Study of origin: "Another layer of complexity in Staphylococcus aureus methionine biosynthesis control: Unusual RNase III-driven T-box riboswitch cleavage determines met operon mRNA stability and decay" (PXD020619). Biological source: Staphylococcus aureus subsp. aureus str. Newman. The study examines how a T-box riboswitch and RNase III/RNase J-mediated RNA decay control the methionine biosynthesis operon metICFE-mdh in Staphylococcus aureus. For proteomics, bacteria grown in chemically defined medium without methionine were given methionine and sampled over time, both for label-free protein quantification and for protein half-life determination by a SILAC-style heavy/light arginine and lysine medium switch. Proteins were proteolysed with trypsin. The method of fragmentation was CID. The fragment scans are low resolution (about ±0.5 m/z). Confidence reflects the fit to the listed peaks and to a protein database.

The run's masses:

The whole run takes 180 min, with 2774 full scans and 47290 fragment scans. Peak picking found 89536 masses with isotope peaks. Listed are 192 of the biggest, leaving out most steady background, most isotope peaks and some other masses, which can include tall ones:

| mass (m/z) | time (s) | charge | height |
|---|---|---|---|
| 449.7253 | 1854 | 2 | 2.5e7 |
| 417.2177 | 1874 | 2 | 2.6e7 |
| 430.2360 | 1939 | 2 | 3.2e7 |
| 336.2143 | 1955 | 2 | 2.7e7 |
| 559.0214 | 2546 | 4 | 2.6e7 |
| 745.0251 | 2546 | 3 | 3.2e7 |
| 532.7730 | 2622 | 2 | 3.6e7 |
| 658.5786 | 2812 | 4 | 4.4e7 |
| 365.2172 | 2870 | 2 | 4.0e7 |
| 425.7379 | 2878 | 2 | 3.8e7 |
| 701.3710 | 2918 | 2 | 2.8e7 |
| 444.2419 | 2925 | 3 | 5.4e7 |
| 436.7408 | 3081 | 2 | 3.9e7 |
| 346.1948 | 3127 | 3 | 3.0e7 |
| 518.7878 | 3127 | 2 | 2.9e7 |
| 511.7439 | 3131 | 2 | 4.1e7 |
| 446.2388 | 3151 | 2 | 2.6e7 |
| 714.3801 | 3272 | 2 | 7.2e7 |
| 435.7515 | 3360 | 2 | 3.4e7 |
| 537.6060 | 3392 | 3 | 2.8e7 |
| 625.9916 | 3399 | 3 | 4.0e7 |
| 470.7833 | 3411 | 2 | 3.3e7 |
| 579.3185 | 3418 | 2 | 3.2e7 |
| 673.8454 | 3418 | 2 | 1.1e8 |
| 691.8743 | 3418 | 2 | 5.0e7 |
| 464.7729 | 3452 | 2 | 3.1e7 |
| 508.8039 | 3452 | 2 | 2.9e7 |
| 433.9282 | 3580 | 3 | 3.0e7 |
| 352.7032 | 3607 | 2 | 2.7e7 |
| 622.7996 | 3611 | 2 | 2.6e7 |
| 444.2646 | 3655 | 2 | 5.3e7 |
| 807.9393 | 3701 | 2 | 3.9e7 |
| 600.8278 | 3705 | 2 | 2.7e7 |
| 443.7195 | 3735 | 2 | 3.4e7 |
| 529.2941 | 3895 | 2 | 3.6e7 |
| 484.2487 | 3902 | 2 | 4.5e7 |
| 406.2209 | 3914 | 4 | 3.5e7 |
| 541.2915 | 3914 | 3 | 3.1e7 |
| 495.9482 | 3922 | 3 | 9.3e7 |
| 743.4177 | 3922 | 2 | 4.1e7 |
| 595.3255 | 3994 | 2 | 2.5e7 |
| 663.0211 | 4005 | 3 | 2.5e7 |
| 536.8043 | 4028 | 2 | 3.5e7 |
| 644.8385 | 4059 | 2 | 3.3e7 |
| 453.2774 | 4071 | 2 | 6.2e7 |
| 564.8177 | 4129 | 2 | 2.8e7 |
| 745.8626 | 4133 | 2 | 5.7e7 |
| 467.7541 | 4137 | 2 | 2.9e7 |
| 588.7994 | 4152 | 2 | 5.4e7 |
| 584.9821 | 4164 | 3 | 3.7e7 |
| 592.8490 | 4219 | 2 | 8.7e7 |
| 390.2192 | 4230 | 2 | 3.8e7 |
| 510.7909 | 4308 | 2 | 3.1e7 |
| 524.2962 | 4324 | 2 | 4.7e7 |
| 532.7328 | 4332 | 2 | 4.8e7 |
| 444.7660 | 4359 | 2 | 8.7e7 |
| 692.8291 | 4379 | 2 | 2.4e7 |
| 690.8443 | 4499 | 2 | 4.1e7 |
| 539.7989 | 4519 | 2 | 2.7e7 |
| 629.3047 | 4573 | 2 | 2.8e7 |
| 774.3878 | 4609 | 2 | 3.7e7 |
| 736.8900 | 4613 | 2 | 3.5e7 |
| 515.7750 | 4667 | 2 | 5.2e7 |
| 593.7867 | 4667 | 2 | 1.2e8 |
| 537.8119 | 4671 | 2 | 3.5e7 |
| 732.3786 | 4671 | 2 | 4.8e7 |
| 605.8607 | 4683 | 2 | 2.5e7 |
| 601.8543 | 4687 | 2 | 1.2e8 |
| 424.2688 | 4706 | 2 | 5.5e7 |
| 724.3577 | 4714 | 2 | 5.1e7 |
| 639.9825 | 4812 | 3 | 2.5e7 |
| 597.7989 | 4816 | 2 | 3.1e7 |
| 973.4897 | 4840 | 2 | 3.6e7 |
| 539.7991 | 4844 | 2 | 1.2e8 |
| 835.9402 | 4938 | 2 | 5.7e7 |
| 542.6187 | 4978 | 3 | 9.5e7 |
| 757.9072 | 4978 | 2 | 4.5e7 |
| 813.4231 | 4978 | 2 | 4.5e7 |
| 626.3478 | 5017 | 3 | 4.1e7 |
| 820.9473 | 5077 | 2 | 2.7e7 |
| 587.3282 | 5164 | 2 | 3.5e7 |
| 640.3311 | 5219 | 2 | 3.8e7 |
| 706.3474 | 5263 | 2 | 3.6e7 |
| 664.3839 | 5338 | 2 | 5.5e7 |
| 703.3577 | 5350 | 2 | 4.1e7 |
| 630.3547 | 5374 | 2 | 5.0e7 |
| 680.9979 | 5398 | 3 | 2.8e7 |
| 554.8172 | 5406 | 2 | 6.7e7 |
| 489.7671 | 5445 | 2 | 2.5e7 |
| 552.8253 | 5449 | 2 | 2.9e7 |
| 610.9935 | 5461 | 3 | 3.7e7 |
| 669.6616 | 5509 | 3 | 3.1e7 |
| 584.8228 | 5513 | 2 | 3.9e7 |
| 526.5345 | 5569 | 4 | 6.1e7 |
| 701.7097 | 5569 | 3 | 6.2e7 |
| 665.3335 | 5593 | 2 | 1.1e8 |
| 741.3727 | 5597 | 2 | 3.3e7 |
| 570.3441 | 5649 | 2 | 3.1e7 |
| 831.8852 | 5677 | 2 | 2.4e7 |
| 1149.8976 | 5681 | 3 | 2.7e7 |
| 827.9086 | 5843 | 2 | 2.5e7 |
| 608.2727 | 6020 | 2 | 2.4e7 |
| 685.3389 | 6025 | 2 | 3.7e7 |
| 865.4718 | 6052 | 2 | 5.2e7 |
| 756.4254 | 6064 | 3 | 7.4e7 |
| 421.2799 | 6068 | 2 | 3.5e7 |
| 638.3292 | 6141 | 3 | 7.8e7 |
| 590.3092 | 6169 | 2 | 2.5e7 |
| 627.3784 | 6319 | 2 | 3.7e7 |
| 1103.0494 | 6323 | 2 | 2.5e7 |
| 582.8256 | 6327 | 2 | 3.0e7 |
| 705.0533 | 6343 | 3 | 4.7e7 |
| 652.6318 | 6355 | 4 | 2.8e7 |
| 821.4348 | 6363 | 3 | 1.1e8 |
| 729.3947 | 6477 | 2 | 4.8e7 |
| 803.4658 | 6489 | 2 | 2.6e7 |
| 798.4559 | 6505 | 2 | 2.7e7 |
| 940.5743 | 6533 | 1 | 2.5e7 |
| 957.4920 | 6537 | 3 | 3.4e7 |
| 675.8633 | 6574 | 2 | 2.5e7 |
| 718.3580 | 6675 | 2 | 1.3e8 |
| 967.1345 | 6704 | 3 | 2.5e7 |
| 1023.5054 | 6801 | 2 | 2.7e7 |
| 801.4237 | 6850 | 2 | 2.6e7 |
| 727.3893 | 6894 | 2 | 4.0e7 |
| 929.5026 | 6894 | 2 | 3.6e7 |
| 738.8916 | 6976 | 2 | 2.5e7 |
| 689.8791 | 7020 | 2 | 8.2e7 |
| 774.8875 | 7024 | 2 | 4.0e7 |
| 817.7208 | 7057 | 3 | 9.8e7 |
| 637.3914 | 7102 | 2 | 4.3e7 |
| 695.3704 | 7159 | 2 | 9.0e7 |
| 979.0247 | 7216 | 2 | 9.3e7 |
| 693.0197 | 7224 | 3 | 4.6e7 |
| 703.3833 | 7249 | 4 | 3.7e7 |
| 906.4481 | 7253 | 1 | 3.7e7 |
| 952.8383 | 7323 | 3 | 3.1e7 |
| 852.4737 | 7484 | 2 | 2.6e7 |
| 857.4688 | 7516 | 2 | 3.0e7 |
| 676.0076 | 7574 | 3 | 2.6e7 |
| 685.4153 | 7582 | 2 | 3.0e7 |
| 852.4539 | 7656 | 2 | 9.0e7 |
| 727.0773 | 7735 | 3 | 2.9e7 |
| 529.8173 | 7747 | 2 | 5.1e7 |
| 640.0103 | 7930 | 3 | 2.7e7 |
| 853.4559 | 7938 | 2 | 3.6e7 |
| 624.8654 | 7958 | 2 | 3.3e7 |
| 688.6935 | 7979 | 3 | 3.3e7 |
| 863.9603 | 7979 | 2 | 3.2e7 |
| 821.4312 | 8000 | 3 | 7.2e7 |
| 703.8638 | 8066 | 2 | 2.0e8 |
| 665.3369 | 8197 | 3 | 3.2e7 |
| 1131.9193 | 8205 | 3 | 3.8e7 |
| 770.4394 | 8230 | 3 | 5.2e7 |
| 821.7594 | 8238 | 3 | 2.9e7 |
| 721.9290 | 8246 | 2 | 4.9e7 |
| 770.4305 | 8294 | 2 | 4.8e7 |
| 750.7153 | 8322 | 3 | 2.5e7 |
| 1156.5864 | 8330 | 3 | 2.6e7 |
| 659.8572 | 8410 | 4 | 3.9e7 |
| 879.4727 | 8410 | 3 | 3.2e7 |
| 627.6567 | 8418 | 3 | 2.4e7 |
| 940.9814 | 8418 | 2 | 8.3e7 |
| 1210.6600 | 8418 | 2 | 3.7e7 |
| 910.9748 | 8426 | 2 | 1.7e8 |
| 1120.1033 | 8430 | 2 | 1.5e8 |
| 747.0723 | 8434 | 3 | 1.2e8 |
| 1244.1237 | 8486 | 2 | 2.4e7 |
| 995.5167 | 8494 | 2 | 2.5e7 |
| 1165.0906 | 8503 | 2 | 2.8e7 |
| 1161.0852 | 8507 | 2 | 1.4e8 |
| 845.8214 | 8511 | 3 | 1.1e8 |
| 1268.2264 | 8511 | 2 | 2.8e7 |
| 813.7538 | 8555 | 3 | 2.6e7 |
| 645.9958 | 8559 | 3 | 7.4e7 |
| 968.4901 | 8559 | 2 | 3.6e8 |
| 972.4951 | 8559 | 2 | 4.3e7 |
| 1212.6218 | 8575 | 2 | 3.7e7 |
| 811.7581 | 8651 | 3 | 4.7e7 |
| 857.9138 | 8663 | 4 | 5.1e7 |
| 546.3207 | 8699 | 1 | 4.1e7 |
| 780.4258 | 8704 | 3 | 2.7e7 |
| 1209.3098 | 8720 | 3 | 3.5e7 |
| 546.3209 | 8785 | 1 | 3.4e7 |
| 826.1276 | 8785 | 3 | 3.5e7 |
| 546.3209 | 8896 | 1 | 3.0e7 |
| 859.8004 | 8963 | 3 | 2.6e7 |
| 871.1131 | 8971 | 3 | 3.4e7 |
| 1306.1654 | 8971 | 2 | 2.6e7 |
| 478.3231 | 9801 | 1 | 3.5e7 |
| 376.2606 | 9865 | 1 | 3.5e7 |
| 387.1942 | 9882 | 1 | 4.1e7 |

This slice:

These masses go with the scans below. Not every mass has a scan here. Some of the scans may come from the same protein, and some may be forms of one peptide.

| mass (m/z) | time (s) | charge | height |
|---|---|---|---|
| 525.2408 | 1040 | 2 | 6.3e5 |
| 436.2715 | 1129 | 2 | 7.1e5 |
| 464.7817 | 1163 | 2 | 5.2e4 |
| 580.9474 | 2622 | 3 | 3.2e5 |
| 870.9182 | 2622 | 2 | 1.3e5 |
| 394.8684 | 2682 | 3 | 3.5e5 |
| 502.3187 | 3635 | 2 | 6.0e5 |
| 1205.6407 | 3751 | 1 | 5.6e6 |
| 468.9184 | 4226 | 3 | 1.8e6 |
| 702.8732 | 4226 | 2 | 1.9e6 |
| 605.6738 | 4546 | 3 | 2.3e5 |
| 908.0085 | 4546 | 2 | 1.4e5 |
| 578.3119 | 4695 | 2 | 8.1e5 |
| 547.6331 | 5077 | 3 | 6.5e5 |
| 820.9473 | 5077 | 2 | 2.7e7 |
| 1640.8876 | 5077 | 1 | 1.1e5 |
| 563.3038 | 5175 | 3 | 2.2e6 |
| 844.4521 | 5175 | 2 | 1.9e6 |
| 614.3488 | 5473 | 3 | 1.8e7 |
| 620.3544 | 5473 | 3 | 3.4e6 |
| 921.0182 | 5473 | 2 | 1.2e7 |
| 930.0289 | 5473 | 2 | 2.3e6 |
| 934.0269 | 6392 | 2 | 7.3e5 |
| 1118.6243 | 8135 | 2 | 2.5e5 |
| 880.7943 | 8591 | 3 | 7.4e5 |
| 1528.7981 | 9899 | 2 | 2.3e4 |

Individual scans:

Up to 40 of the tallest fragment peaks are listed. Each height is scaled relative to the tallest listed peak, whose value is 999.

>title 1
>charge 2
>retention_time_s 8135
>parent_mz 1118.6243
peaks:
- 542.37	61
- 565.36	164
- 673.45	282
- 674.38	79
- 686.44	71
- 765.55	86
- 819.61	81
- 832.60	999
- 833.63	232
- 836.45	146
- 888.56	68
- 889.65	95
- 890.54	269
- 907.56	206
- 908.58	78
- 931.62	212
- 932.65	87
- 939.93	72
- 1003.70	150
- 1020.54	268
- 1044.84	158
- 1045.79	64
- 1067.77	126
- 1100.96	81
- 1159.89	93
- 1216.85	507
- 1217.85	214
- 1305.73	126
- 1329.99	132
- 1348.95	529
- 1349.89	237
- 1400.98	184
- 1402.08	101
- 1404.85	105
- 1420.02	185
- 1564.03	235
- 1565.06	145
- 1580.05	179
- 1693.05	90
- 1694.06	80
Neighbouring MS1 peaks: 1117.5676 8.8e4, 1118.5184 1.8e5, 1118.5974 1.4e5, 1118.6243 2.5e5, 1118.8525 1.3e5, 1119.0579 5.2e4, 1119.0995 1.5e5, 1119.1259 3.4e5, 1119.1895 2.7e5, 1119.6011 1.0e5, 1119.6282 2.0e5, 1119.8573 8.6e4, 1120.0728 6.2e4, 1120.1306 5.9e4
First choice: [Carbamidomethyl]-TSISNIYAIGDIVPGLPLAHK
Chance of being right: 60%
Competing matches: n/a
From: Dihydrolipoyl dehydrogenase (pdhD, P0A0E8), if the peptide is right
Annotated peaks: 542.37 [b5-H2O] | 565.36 [y5] | 673.45 [b6] | 674.38 [b6 iso1] | 819.61 [b7-NH3] | 832.60 [y8] | 833.63 [y8 iso1] | 836.45 [b7] | 889.65 [b8-H2O] | 890.54 [b8-NH3] | 907.56 [b8] | 908.58 [b8 iso1] | 931.62 [y9] | 932.65 [y9 iso1] | 939.93 [y18^2+] | 1003.70 [b9-NH3] | 1020.54 [b9] | 1044.84 [y10] | 1045.79 [y10 iso1] | 1159.89 [y11] | 1216.85 [y12] | 1217.85 [y12 iso1] | 1305.73 [b12] | 1329.99 [y13] | 1400.98 [y14] | 1402.08 [y14 iso1] | 1404.85 [b13] | 1564.03 [y15] | 1565.06 [y15 iso1]

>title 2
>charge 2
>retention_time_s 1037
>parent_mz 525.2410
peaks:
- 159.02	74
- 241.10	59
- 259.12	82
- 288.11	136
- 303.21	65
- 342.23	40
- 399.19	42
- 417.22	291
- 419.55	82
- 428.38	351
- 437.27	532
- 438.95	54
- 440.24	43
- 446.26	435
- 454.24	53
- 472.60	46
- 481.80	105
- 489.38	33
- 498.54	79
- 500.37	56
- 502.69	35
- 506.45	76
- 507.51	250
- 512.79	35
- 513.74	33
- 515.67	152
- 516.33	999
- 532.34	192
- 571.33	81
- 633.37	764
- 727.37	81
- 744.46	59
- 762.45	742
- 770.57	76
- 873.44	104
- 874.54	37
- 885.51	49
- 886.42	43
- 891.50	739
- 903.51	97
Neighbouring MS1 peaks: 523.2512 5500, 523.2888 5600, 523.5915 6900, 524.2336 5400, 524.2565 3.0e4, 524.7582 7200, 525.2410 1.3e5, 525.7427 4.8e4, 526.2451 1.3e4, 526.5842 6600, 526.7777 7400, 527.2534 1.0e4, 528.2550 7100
First choice: SAEETDNGVK
Chance of being right: 99%
Competing matches: n/a
From: Dihydrolipoyl dehydrogenase (pdhD, P0A0E8)
Annotated peaks: 159.02 [b2] | 288.11 [b3] | 303.21 [y3] | 399.19 [b4-H2O] | 417.22 [b4 or y4] | 437.27 [y8-H2O^2+] | 446.26 [y8^2+] | 481.80 [y9^2+] | 500.37 [b5-H2O] | 516.33 [p-H2O^2+] | 532.34 [y5] | 633.37 [y6] | 744.46 [y7-H2O] | 762.45 [y7] | 873.44 [y8-H2O] | 874.54 [y8-H2O iso1] | 885.51 [b9-H2O] | 891.50 [y8] | 903.51 [b9]

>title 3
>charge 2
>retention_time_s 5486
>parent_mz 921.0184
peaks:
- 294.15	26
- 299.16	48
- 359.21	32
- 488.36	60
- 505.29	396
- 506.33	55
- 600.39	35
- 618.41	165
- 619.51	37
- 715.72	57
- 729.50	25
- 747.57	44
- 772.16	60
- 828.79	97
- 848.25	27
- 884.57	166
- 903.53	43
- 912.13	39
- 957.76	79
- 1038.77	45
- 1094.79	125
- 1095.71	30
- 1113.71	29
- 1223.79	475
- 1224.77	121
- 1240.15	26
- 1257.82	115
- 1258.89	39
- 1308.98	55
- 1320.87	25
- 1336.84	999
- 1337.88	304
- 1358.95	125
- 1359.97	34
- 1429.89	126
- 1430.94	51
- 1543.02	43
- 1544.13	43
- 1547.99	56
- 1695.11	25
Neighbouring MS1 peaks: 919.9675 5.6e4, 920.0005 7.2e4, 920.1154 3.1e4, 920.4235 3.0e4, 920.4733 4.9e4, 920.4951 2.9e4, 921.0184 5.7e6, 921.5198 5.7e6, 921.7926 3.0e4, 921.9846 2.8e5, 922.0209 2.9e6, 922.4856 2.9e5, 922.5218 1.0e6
First choice: NAIIATGSRPIEIPNFK
Chance of being right: 99%
Competing matches: n/a
From: Dihydrolipoyl dehydrogenase (pdhD, P0A0E8)
Annotated peaks: 294.15 [y2] | 299.16 [b3] | 488.36 [y4-NH3] | 505.29 [y4] | 506.33 [y4 iso1] | 600.39 [y5-H2O] | 618.41 [y5] | 619.51 [y5 iso1] | 715.72 [y13^2+] | 729.50 [y6-H2O] | 747.57 [y6] | 772.16 [y14^2+] | 828.79 [y15^2+] | 848.25 [b16^2+] | 884.57 [b9] | 912.13 [p-H2O^2+] | 957.76 [y8] | 1094.79 [b11] | 1113.71 [y9] | 1223.79 [b12] | 1224.77 [b12 iso1] | 1257.82 [y11] | 1258.89 [y11 iso1] | 1336.84 [b13] | 1337.88 [b13 iso1] | 1358.95 [y12] | 1359.97 [y12 iso1] | 1429.89 [y13] | 1430.94 [y13 iso1] | 1543.02 [y14] | 1544.13 [y14 iso1] | 1547.99 [b15] | 1695.11 [b16]

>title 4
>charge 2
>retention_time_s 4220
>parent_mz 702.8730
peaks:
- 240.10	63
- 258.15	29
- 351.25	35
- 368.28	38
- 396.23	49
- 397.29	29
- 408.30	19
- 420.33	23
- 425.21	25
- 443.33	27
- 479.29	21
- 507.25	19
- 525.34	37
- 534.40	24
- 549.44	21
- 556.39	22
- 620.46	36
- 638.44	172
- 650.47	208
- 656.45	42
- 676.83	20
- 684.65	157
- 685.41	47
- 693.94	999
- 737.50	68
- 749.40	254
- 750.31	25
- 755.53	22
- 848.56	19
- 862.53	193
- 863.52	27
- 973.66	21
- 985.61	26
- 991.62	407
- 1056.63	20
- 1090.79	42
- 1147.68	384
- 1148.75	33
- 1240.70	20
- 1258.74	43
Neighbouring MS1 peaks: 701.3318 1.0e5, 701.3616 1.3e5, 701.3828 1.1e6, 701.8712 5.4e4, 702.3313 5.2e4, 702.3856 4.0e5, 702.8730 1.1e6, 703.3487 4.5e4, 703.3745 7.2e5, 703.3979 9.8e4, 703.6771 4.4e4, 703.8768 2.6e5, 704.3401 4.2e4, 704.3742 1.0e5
First choice: EKGVEIVTEAMAK
Chance of being right: 99%
Competing matches: n/a
From: Dihydrolipoyl dehydrogenase (pdhD, P0A0E8)
Annotated peaks: 240.10 [b2-H2O] | 258.15 [b2] | 396.23 [b4-H2O] | 420.33 [y4] | 525.34 [b5-H2O] | 549.44 [y5] | 638.44 [b6-H2O or y12^2+] | 650.47 [y6] | 656.45 [b6] | 693.94 [p-H2O^2+] | 737.50 [b7-H2O] | 749.40 [y7] | 750.31 [y7 iso1] | 755.53 [b7] | 862.53 [y8] | 863.52 [y8 iso1] | 973.66 [y9-H2O] | 985.61 [b9] | 991.62 [y9] | 1056.63 [b10] | 1090.79 [y10] | 1147.68 [y11] | 1148.75 [y11 iso1] | 1240.70 [b12-H2O]

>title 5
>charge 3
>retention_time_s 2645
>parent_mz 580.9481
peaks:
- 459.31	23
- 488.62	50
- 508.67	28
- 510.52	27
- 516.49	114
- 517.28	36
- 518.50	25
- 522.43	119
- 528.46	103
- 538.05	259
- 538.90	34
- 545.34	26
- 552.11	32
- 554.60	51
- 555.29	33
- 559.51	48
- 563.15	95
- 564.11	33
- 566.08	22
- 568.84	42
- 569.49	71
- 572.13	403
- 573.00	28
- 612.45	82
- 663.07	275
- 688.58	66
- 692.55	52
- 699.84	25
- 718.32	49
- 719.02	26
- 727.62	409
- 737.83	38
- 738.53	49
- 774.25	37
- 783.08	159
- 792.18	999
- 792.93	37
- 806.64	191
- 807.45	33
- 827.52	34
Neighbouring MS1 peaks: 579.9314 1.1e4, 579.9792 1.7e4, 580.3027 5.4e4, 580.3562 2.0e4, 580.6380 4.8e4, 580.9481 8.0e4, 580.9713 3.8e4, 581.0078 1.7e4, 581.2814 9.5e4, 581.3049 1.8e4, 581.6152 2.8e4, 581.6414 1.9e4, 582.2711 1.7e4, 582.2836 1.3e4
First choice: SAEETDNGVKVTYEAK
Chance of being right: 99%
Competing matches: n/a
From: Dihydrolipoyl dehydrogenase (pdhD, P0A0E8)
Annotated peaks: 516.49 [b10^2+] | 528.46 [y14^3+] | 612.45 [y11^2+] | 663.07 [y12^2+] | 727.62 [y13^2+] | 783.08 [y14-H2O^2+] | 792.18 [y14^2+]

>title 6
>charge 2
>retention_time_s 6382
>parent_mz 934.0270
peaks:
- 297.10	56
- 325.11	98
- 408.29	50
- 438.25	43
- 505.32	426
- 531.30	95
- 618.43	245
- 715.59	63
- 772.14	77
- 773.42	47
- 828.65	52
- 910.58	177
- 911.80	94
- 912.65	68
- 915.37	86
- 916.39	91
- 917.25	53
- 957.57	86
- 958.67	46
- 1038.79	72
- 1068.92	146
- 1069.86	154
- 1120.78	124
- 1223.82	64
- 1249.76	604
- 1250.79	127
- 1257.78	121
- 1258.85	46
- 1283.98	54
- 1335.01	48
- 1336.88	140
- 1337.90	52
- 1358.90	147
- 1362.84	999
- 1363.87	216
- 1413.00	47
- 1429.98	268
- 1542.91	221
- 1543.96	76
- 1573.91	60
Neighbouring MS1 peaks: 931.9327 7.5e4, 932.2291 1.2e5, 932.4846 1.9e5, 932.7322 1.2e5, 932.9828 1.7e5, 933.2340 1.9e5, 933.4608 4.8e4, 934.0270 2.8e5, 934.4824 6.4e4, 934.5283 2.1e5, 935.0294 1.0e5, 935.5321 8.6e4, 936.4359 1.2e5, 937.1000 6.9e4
Relative to scan 3, the neutral mass is about 26.02 Da heavier. Recurring here: that scan's y8, y11, y12, y13, y13^2+, y14, y14^2+ and y15^2+. Moved by the same mass: that scan's b3 to 325.11, b9 to 910.58, b11 to 1120.78, b12 to 1249.76, b13 to 1362.84.
First choice: [Delta:H(2)C(2)]-NAIIATGSRPIEIPNFK
Chance of being right: 85%
Competing matches: n/a
From: Dihydrolipoyl dehydrogenase (pdhD, P0A0E8)
Annotated peaks: 325.11 [b3] | 408.29 [y3] | 438.25 [b4] | 505.32 [y4] | 618.43 [y5] | 715.59 [y13^2+] | 772.14 [y14^2+] | 828.65 [y15^2+] | 910.58 [b9] | 957.57 [y8] | 958.67 [y8 iso1] | 1120.78 [b11] | 1249.76 [b12] | 1250.79 [b12 iso1] | 1257.78 [y11] | 1258.85 [y11 iso1] | 1358.90 [y12] | 1362.84 [b13] | 1363.87 [b13 iso1] | 1429.98 [y13] | 1542.91 [y14] | 1543.96 [y14 iso1] | 1573.91 [b15]

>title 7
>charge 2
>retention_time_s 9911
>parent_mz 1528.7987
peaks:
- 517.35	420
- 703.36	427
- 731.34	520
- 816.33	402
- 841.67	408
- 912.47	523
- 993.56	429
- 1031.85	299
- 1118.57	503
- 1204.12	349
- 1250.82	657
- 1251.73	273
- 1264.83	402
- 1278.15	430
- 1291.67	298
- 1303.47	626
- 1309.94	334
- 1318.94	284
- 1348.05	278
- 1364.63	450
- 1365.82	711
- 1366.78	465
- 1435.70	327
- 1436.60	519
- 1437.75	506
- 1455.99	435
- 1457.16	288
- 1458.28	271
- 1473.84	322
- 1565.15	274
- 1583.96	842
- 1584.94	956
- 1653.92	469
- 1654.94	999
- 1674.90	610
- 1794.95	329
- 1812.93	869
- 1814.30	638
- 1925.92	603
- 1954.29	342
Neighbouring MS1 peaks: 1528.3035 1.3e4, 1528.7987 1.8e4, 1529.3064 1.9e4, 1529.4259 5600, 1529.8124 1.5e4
First choice: LVVVGGGYIGSELGTAFAN[Deamidated]FGSEVTILEGAK
Chance of being right: 70%
Competing matches: n/a
From: Dihydrolipoyl dehydrogenase (pdhD, P0A0E8), if the peptide is right
Annotated peaks: 517.35 [y5] | 731.34 [y7] | 1250.82 [y12] | 1251.73 [y12 iso1] | 1365.82 [y13] | 1366.78 [y13 iso1] | 1436.60 [y14] | 1437.75 [y14 iso1] | 1473.84 [b16] | 1583.96 [y15] | 1584.94 [y15 iso1] | 1654.94 [y16] | 1812.93 [y18] | 1925.92 [y19]

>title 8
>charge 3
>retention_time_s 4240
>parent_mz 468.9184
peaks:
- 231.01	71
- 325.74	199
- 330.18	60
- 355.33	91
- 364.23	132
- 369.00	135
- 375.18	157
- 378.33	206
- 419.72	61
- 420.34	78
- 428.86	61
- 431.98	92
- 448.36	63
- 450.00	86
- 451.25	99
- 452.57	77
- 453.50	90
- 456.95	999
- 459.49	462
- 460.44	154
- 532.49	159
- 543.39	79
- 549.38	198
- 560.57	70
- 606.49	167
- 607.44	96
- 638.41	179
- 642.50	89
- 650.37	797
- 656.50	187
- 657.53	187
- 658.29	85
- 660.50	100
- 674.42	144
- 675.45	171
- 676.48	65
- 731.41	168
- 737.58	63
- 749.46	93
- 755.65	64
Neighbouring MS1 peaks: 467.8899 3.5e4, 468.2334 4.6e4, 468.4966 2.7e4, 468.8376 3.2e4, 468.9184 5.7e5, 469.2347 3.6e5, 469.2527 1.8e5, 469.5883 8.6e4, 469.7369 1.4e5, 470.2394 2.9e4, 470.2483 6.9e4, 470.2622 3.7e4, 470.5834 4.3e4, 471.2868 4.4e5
Same neutral mass as scan 4, at another charge and at about the same time. Recurring here: that scan's b6, b7, y4, y5, y6 and y7.
First choice: EKGVEIVTEAMAK
Chance of being right: 99%
Competing matches: n/a
From: Dihydrolipoyl dehydrogenase (pdhD, P0A0E8)
Annotated peaks: 325.74 [y6^2+] | 375.18 [y7^2+] | 378.33 [b7^2+] | 420.34 [y4] | 428.86 [b8^2+] | 431.98 [y8^2+] | 543.39 [b5] | 549.38 [y5] | 638.41 [y12^2+ or b6-H2O] | 650.37 [y6] | 656.50 [b6] | 737.58 [b7-H2O] | 749.46 [y7] | 755.65 [b7]

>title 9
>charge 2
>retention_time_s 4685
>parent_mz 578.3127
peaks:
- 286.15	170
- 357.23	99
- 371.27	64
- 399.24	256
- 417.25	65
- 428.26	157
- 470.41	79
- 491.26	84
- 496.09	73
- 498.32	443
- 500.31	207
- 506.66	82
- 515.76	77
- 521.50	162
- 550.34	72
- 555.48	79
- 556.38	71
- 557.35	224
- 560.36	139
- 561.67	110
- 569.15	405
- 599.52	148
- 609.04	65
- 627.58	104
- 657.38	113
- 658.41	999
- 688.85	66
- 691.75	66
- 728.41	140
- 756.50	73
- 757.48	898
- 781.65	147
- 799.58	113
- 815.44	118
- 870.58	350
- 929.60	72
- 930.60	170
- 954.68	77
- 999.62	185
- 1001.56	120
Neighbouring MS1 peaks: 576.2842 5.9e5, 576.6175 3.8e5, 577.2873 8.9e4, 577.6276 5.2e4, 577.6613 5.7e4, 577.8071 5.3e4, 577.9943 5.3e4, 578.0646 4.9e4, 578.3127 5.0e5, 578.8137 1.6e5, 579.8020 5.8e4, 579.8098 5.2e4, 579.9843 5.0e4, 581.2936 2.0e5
First choice: GVEIVTEAMAK[Label:13C(6)15N(2)]
Chance of being right: 99%
Competing matches: n/a
From: Dihydrolipoyl dehydrogenase (pdhD, P0A0E8)
Annotated peaks: 286.15 [b3] | 357.23 [y3] | 371.27 [a4] | 399.24 [b4] | 428.26 [y4] | 470.41 [a5] | 498.32 [b5] | 500.31 [y9^2+] | 557.35 [y5] | 569.15 [p-H2O^2+] | 599.52 [b6] | 658.41 [y6] | 728.41 [b7] | 757.48 [y7] | 799.58 [b8] | 870.58 [y8] | 930.60 [b9] | 999.62 [y9] | 1001.56 [b10]

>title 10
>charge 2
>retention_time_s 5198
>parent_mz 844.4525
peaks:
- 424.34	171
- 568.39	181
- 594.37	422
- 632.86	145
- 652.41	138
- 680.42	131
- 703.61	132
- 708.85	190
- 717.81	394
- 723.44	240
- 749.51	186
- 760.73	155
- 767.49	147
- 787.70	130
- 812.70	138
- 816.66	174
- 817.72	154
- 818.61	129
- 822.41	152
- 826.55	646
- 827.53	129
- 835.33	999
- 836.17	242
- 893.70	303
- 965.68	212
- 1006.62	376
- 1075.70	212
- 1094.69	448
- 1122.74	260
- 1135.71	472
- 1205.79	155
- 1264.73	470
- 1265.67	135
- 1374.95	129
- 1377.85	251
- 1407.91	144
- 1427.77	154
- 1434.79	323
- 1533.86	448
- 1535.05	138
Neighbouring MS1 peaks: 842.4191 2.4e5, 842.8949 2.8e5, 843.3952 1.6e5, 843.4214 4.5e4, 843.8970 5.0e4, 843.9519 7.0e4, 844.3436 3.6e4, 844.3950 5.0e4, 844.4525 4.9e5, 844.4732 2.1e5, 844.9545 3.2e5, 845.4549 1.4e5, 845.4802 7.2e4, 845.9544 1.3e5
First choice: R[Label:13C(6)15N(4)]PNTDELGLEELGVK[Label:13C(6)15N(2)]
Chance of being right: 99%
Competing matches: n/a
From: Dihydrolipoyl dehydrogenase (pdhD, P0A0E8)
Annotated peaks: 424.34 [y4] | 568.39 [b10^2+] | 594.37 [b5] | 632.86 [b11^2+] | 723.44 [b6] | 767.49 [b14^2+] | 835.33 [p-H2O^2+] | 893.70 [b8] | 965.68 [y9] | 1006.62 [b9] | 1094.69 [y10] | 1135.71 [b10] | 1264.73 [b11] | 1265.67 [b11 iso1] | 1377.85 [b12] | 1434.79 [b13] | 1533.86 [b14] | 1535.05 [b14 iso1]

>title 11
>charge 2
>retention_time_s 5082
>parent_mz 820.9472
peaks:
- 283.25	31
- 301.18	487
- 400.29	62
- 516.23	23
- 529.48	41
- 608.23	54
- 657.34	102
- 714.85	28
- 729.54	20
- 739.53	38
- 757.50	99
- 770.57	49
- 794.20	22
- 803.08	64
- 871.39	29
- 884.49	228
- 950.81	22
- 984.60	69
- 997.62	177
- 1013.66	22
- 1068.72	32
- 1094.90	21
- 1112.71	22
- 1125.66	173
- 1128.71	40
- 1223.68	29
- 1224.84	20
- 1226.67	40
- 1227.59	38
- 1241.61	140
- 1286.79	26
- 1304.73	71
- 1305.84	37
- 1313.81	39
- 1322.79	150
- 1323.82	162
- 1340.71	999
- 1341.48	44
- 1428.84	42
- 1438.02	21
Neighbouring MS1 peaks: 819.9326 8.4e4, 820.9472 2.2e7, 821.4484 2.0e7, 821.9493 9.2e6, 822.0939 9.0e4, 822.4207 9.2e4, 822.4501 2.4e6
First choice: VIDSTGALNLQEVPGK
Chance of being right: 99%
Competing matches: n/a
From: Dihydrolipoyl dehydrogenase (pdhD, P0A0E8)
Annotated peaks: 283.25 [y3-H2O] | 301.18 [y3] | 400.29 [y4] | 516.23 [b5] | 529.48 [y5] | 657.34 [y6] | 714.85 [y14^2+] | 729.54 [a8] | 739.53 [b8-H2O] | 757.50 [b8] | 770.57 [y7] | 871.39 [b9] | 884.49 [y8] | 984.60 [b10] | 997.62 [y9] | 1068.72 [y10] | 1112.71 [b11] | 1125.66 [y11] | 1223.68 [b12-H2O] | 1224.84 [b12-H2O iso1] | 1226.67 [y12] | 1227.59 [y12 iso1] | 1241.61 [b12] | 1313.81 [y13] | 1322.79 [b13-H2O] | 1323.82 [b13-NH3] | 1340.71 [b13] | 1428.84 [y14]

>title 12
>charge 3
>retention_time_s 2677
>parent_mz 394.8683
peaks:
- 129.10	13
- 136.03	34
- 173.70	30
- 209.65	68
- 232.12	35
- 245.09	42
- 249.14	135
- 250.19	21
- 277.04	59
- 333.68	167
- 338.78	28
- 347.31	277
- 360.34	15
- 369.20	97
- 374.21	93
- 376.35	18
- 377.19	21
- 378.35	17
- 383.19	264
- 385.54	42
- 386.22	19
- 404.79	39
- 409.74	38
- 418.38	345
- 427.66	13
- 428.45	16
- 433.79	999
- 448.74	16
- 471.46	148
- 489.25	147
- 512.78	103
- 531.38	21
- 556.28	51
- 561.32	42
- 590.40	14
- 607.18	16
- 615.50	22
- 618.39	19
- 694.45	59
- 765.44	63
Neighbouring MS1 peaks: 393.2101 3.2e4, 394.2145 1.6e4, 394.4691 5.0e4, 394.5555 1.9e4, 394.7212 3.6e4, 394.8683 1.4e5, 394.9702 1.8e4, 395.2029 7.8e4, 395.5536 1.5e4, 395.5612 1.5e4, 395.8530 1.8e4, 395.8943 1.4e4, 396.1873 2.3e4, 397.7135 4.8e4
First choice: ASKFPYAAN[Deamidated]GR
Chance of being right: 98%
Competing matches: n/a
From: Dihydrolipoyl dehydrogenase (pdhD, P0A0E8)
Annotated peaks: 136.03 [imm. Y] | 209.65 [y4^2+] | 232.12 [y2] | 245.09 [y5^2+] | 338.78 [b6-H2O^2+] | 347.31 [y3] | 374.21 [b7-H2O^2+] | 383.19 [b7^2+] | 409.74 [b8-H2O^2+] | 418.38 [y4] | 489.25 [y5] | 512.78 [y9^2+] | 531.38 [b5] | 556.28 [y10^2+] | 694.45 [b6] | 765.44 [b7]

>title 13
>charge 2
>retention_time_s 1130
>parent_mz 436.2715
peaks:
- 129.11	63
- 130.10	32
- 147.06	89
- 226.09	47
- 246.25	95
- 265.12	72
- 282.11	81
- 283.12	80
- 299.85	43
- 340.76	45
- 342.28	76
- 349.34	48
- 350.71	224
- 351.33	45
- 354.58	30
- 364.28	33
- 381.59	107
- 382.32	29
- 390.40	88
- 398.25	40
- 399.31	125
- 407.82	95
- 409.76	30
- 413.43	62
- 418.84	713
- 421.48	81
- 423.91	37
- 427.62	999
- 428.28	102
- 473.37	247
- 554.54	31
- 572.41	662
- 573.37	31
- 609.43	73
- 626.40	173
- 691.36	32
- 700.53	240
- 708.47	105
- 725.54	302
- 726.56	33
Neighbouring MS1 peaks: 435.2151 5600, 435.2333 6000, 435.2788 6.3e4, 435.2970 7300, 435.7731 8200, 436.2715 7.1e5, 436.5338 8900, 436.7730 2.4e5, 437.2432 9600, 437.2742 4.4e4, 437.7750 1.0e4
First choice: GNKVNIVK
Chance of being right: 99%
Competing matches: n/a
From: Dihydrolipoyl dehydrogenase (pdhD, P0A0E8)
Annotated peaks: 129.11 [y1-H2O] | 147.06 [y1] | 246.25 [y2] | 282.11 [b3-H2O] | 342.28 [y3-NH3] | 350.71 [y6^2+] | 382.32 [b4-NH3] | 399.31 [b4] | 407.82 [y7^2+] | 427.62 [p-H2O^2+] | 473.37 [y4] | 572.41 [y5] | 573.37 [y5 iso1] | 609.43 [b6-NH3] | 626.40 [b6] | 700.53 [y6] | 708.47 [b7-NH3] | 725.54 [b7] | 726.56 [b7 iso1]

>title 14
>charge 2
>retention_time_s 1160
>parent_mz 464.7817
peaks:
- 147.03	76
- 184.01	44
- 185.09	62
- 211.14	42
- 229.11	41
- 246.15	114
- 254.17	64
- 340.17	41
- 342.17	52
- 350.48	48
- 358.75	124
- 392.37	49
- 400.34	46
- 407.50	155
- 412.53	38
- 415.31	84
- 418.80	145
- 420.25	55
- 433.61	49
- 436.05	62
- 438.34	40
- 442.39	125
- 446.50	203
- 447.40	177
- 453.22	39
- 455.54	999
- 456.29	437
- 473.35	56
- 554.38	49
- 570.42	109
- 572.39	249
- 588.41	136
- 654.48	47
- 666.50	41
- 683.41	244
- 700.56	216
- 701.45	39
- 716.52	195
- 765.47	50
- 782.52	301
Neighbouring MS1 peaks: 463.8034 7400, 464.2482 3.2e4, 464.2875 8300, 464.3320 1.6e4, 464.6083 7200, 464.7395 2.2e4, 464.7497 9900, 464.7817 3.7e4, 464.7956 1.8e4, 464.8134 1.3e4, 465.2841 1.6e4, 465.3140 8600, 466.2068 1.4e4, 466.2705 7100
Relative to scan 13, the neutral mass is about 57.02 Da heavier. The peaks in common include scan 13's y1, y2, y4, y5 and y6. Moved by the same mass: scan 13's b6 to 683.41, b7 to 782.52.
First choice: [Carbamidomethyl]-GNKVNIVK
Chance of being right: 70%
Competing matches: n/a
From: Dihydrolipoyl dehydrogenase (pdhD, P0A0E8), if the peptide is right
Annotated peaks: 147.03 [y1] | 211.14 [b2-H2O] | 229.11 [b2] | 246.15 [y2] | 340.17 [b3-NH3] | 438.34 [b4-H2O] | 455.54 [p-H2O^2+] | 473.35 [y4] | 554.38 [y5-H2O] | 570.42 [b5] | 572.39 [y5] | 666.50 [b6-NH3] | 683.41 [b6] | 700.56 [y6] | 701.45 [y6 iso1] | 765.47 [b7-NH3] | 782.52 [b7]

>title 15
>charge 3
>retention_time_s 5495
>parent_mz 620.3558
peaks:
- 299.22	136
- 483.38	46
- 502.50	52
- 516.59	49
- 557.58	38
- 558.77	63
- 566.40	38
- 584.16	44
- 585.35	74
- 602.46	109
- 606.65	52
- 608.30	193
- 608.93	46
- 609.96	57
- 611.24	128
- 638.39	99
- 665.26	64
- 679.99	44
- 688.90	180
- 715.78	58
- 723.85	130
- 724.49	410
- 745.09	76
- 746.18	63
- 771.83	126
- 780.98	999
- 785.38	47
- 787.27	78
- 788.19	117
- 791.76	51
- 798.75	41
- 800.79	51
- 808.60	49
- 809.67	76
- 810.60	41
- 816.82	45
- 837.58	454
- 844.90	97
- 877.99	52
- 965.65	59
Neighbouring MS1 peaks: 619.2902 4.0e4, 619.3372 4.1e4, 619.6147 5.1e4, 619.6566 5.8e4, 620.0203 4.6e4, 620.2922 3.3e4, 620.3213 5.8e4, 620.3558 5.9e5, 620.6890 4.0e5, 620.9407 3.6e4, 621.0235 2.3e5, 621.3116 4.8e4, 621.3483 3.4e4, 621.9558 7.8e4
Against scan 3, the neutral mass is about 18.02 Da heavier. Recurring here: scan 3's b3. Moved by the same mass, divided by the ion's charge: scan 3's y13^2+ to 724.49, y14^2+ to 780.98, y15^2+ to 837.58.
First choice: NAIIATGSR[Label:13C(6)15N(4)]PIEIPNFK[Label:13C(6)15N(2)]
Chance of being right: 99%
Competing matches: n/a
From: Dihydrolipoyl dehydrogenase (pdhD, P0A0E8)
Annotated peaks: 299.22 [b3] | 608.30 [y5-H2O or b12-H2O^2+] | 609.96 [y10^2+] | 638.39 [y11^2+] | 688.90 [y12^2+] | 724.49 [y13^2+] | 780.98 [y14^2+] | 837.58 [y15^2+] | 965.65 [y8]

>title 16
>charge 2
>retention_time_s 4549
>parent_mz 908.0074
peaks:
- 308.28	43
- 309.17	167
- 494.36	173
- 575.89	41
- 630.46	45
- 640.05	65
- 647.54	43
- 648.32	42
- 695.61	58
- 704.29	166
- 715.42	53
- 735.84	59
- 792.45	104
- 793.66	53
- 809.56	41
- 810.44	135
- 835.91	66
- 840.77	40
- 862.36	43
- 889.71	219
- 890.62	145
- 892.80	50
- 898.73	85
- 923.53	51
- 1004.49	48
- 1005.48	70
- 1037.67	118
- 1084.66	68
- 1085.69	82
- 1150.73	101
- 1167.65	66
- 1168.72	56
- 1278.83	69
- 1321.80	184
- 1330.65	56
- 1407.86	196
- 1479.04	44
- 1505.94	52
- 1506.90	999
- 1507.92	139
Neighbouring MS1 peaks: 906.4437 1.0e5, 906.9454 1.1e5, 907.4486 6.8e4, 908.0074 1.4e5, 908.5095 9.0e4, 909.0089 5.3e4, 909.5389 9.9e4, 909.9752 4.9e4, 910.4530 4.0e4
First choice: R[Label:13C(6)15N(4)]VIDSTGALNLQEVPGK[Label:13C(6)15N(2)]
Chance of being right: 99%
Competing matches: n/a
From: Dihydrolipoyl dehydrogenase (pdhD, P0A0E8)
Annotated peaks: 309.17 [y3] | 494.36 [b4] | 575.89 [b11^2+] | 640.05 [b12^2+] | 647.54 [y6-H2O] | 792.45 [b8-H2O] | 810.44 [b8] | 898.73 [p-H2O^2+] | 923.53 [b9] | 1037.67 [b10] | 1150.73 [b11] | 1278.83 [b12] | 1321.80 [y13] | 1407.86 [b13] | 1506.90 [b14] | 1507.92 [b14 iso1]

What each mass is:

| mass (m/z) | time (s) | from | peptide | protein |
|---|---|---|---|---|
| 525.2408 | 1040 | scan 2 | SAEETDNGVK | pdhD |
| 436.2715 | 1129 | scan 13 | GNKVNIVK | pdhD |
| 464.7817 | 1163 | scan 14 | [Carbamidomethyl]-GNKVNIVK (uncertain) | pdhD, if the peptide is right |
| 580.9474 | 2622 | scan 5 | SAEETDNGVKVTYEAK | pdhD |
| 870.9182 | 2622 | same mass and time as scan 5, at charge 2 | SAEETDNGVKVTYEAK | pdhD |
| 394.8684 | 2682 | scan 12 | ASKFPYAAN[Deamidated]GR | pdhD |
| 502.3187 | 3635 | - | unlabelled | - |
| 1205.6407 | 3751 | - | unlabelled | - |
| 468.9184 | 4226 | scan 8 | EKGVEIVTEAMAK | pdhD |
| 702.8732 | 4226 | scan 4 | EKGVEIVTEAMAK | pdhD |
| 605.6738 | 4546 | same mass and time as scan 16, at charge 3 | R[Label:13C(6)15N(4)]VIDSTGALNLQEVPGK[Label:13C(6)15N(2)] | pdhD |
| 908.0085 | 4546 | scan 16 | R[Label:13C(6)15N(4)]VIDSTGALNLQEVPGK[Label:13C(6)15N(2)] | pdhD |
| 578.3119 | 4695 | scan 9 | GVEIVTEAMAK[Label:13C(6)15N(2)] | pdhD |
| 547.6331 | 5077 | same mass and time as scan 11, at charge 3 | VIDSTGALNLQEVPGK | pdhD |
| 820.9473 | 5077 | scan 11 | VIDSTGALNLQEVPGK | pdhD |
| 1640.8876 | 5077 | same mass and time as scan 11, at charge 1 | VIDSTGALNLQEVPGK | pdhD |
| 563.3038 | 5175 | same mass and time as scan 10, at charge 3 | R[Label:13C(6)15N(4)]PNTDELGLEELGVK[Label:13C(6)15N(2)] | pdhD |
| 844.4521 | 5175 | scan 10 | R[Label:13C(6)15N(4)]PNTDELGLEELGVK[Label:13C(6)15N(2)] | pdhD |
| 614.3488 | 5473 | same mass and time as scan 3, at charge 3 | NAIIATGSRPIEIPNFK | pdhD |
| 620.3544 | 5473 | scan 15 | NAIIATGSR[Label:13C(6)15N(4)]PIEIPNFK[Label:13C(6)15N(2)] | pdhD |
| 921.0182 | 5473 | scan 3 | NAIIATGSRPIEIPNFK | pdhD |
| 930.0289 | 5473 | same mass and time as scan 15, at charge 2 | NAIIATGSR[Label:13C(6)15N(4)]PIEIPNFK[Label:13C(6)15N(2)] | pdhD |
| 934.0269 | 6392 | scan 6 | [Delta:H(2)C(2)]-NAIIATGSRPIEIPNFK | pdhD |
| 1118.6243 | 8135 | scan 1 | [Carbamidomethyl]-TSISNIYAIGDIVPGLPLAHK (uncertain) | pdhD, if the peptide is right |
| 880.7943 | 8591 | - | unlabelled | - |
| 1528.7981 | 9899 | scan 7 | LVVVGGGYIGSELGTAFAN[Deamidated]FGSEVTILEGAK (uncertain) | pdhD, if the peptide is right |

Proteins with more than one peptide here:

- Scans 2, 3, 4, 5, 6, 8, 9, 10, 11, 12, 13, 15 and 16: 10 peptides of Dihydrolipoyl dehydrogenase (pdhD, P0A0E8). These scans cover residues 109-116, 142-158, 162-178, 229-257, 275-289 and 377-387 of its 468 residues. Scans 1, 7 and 14 may belong here too.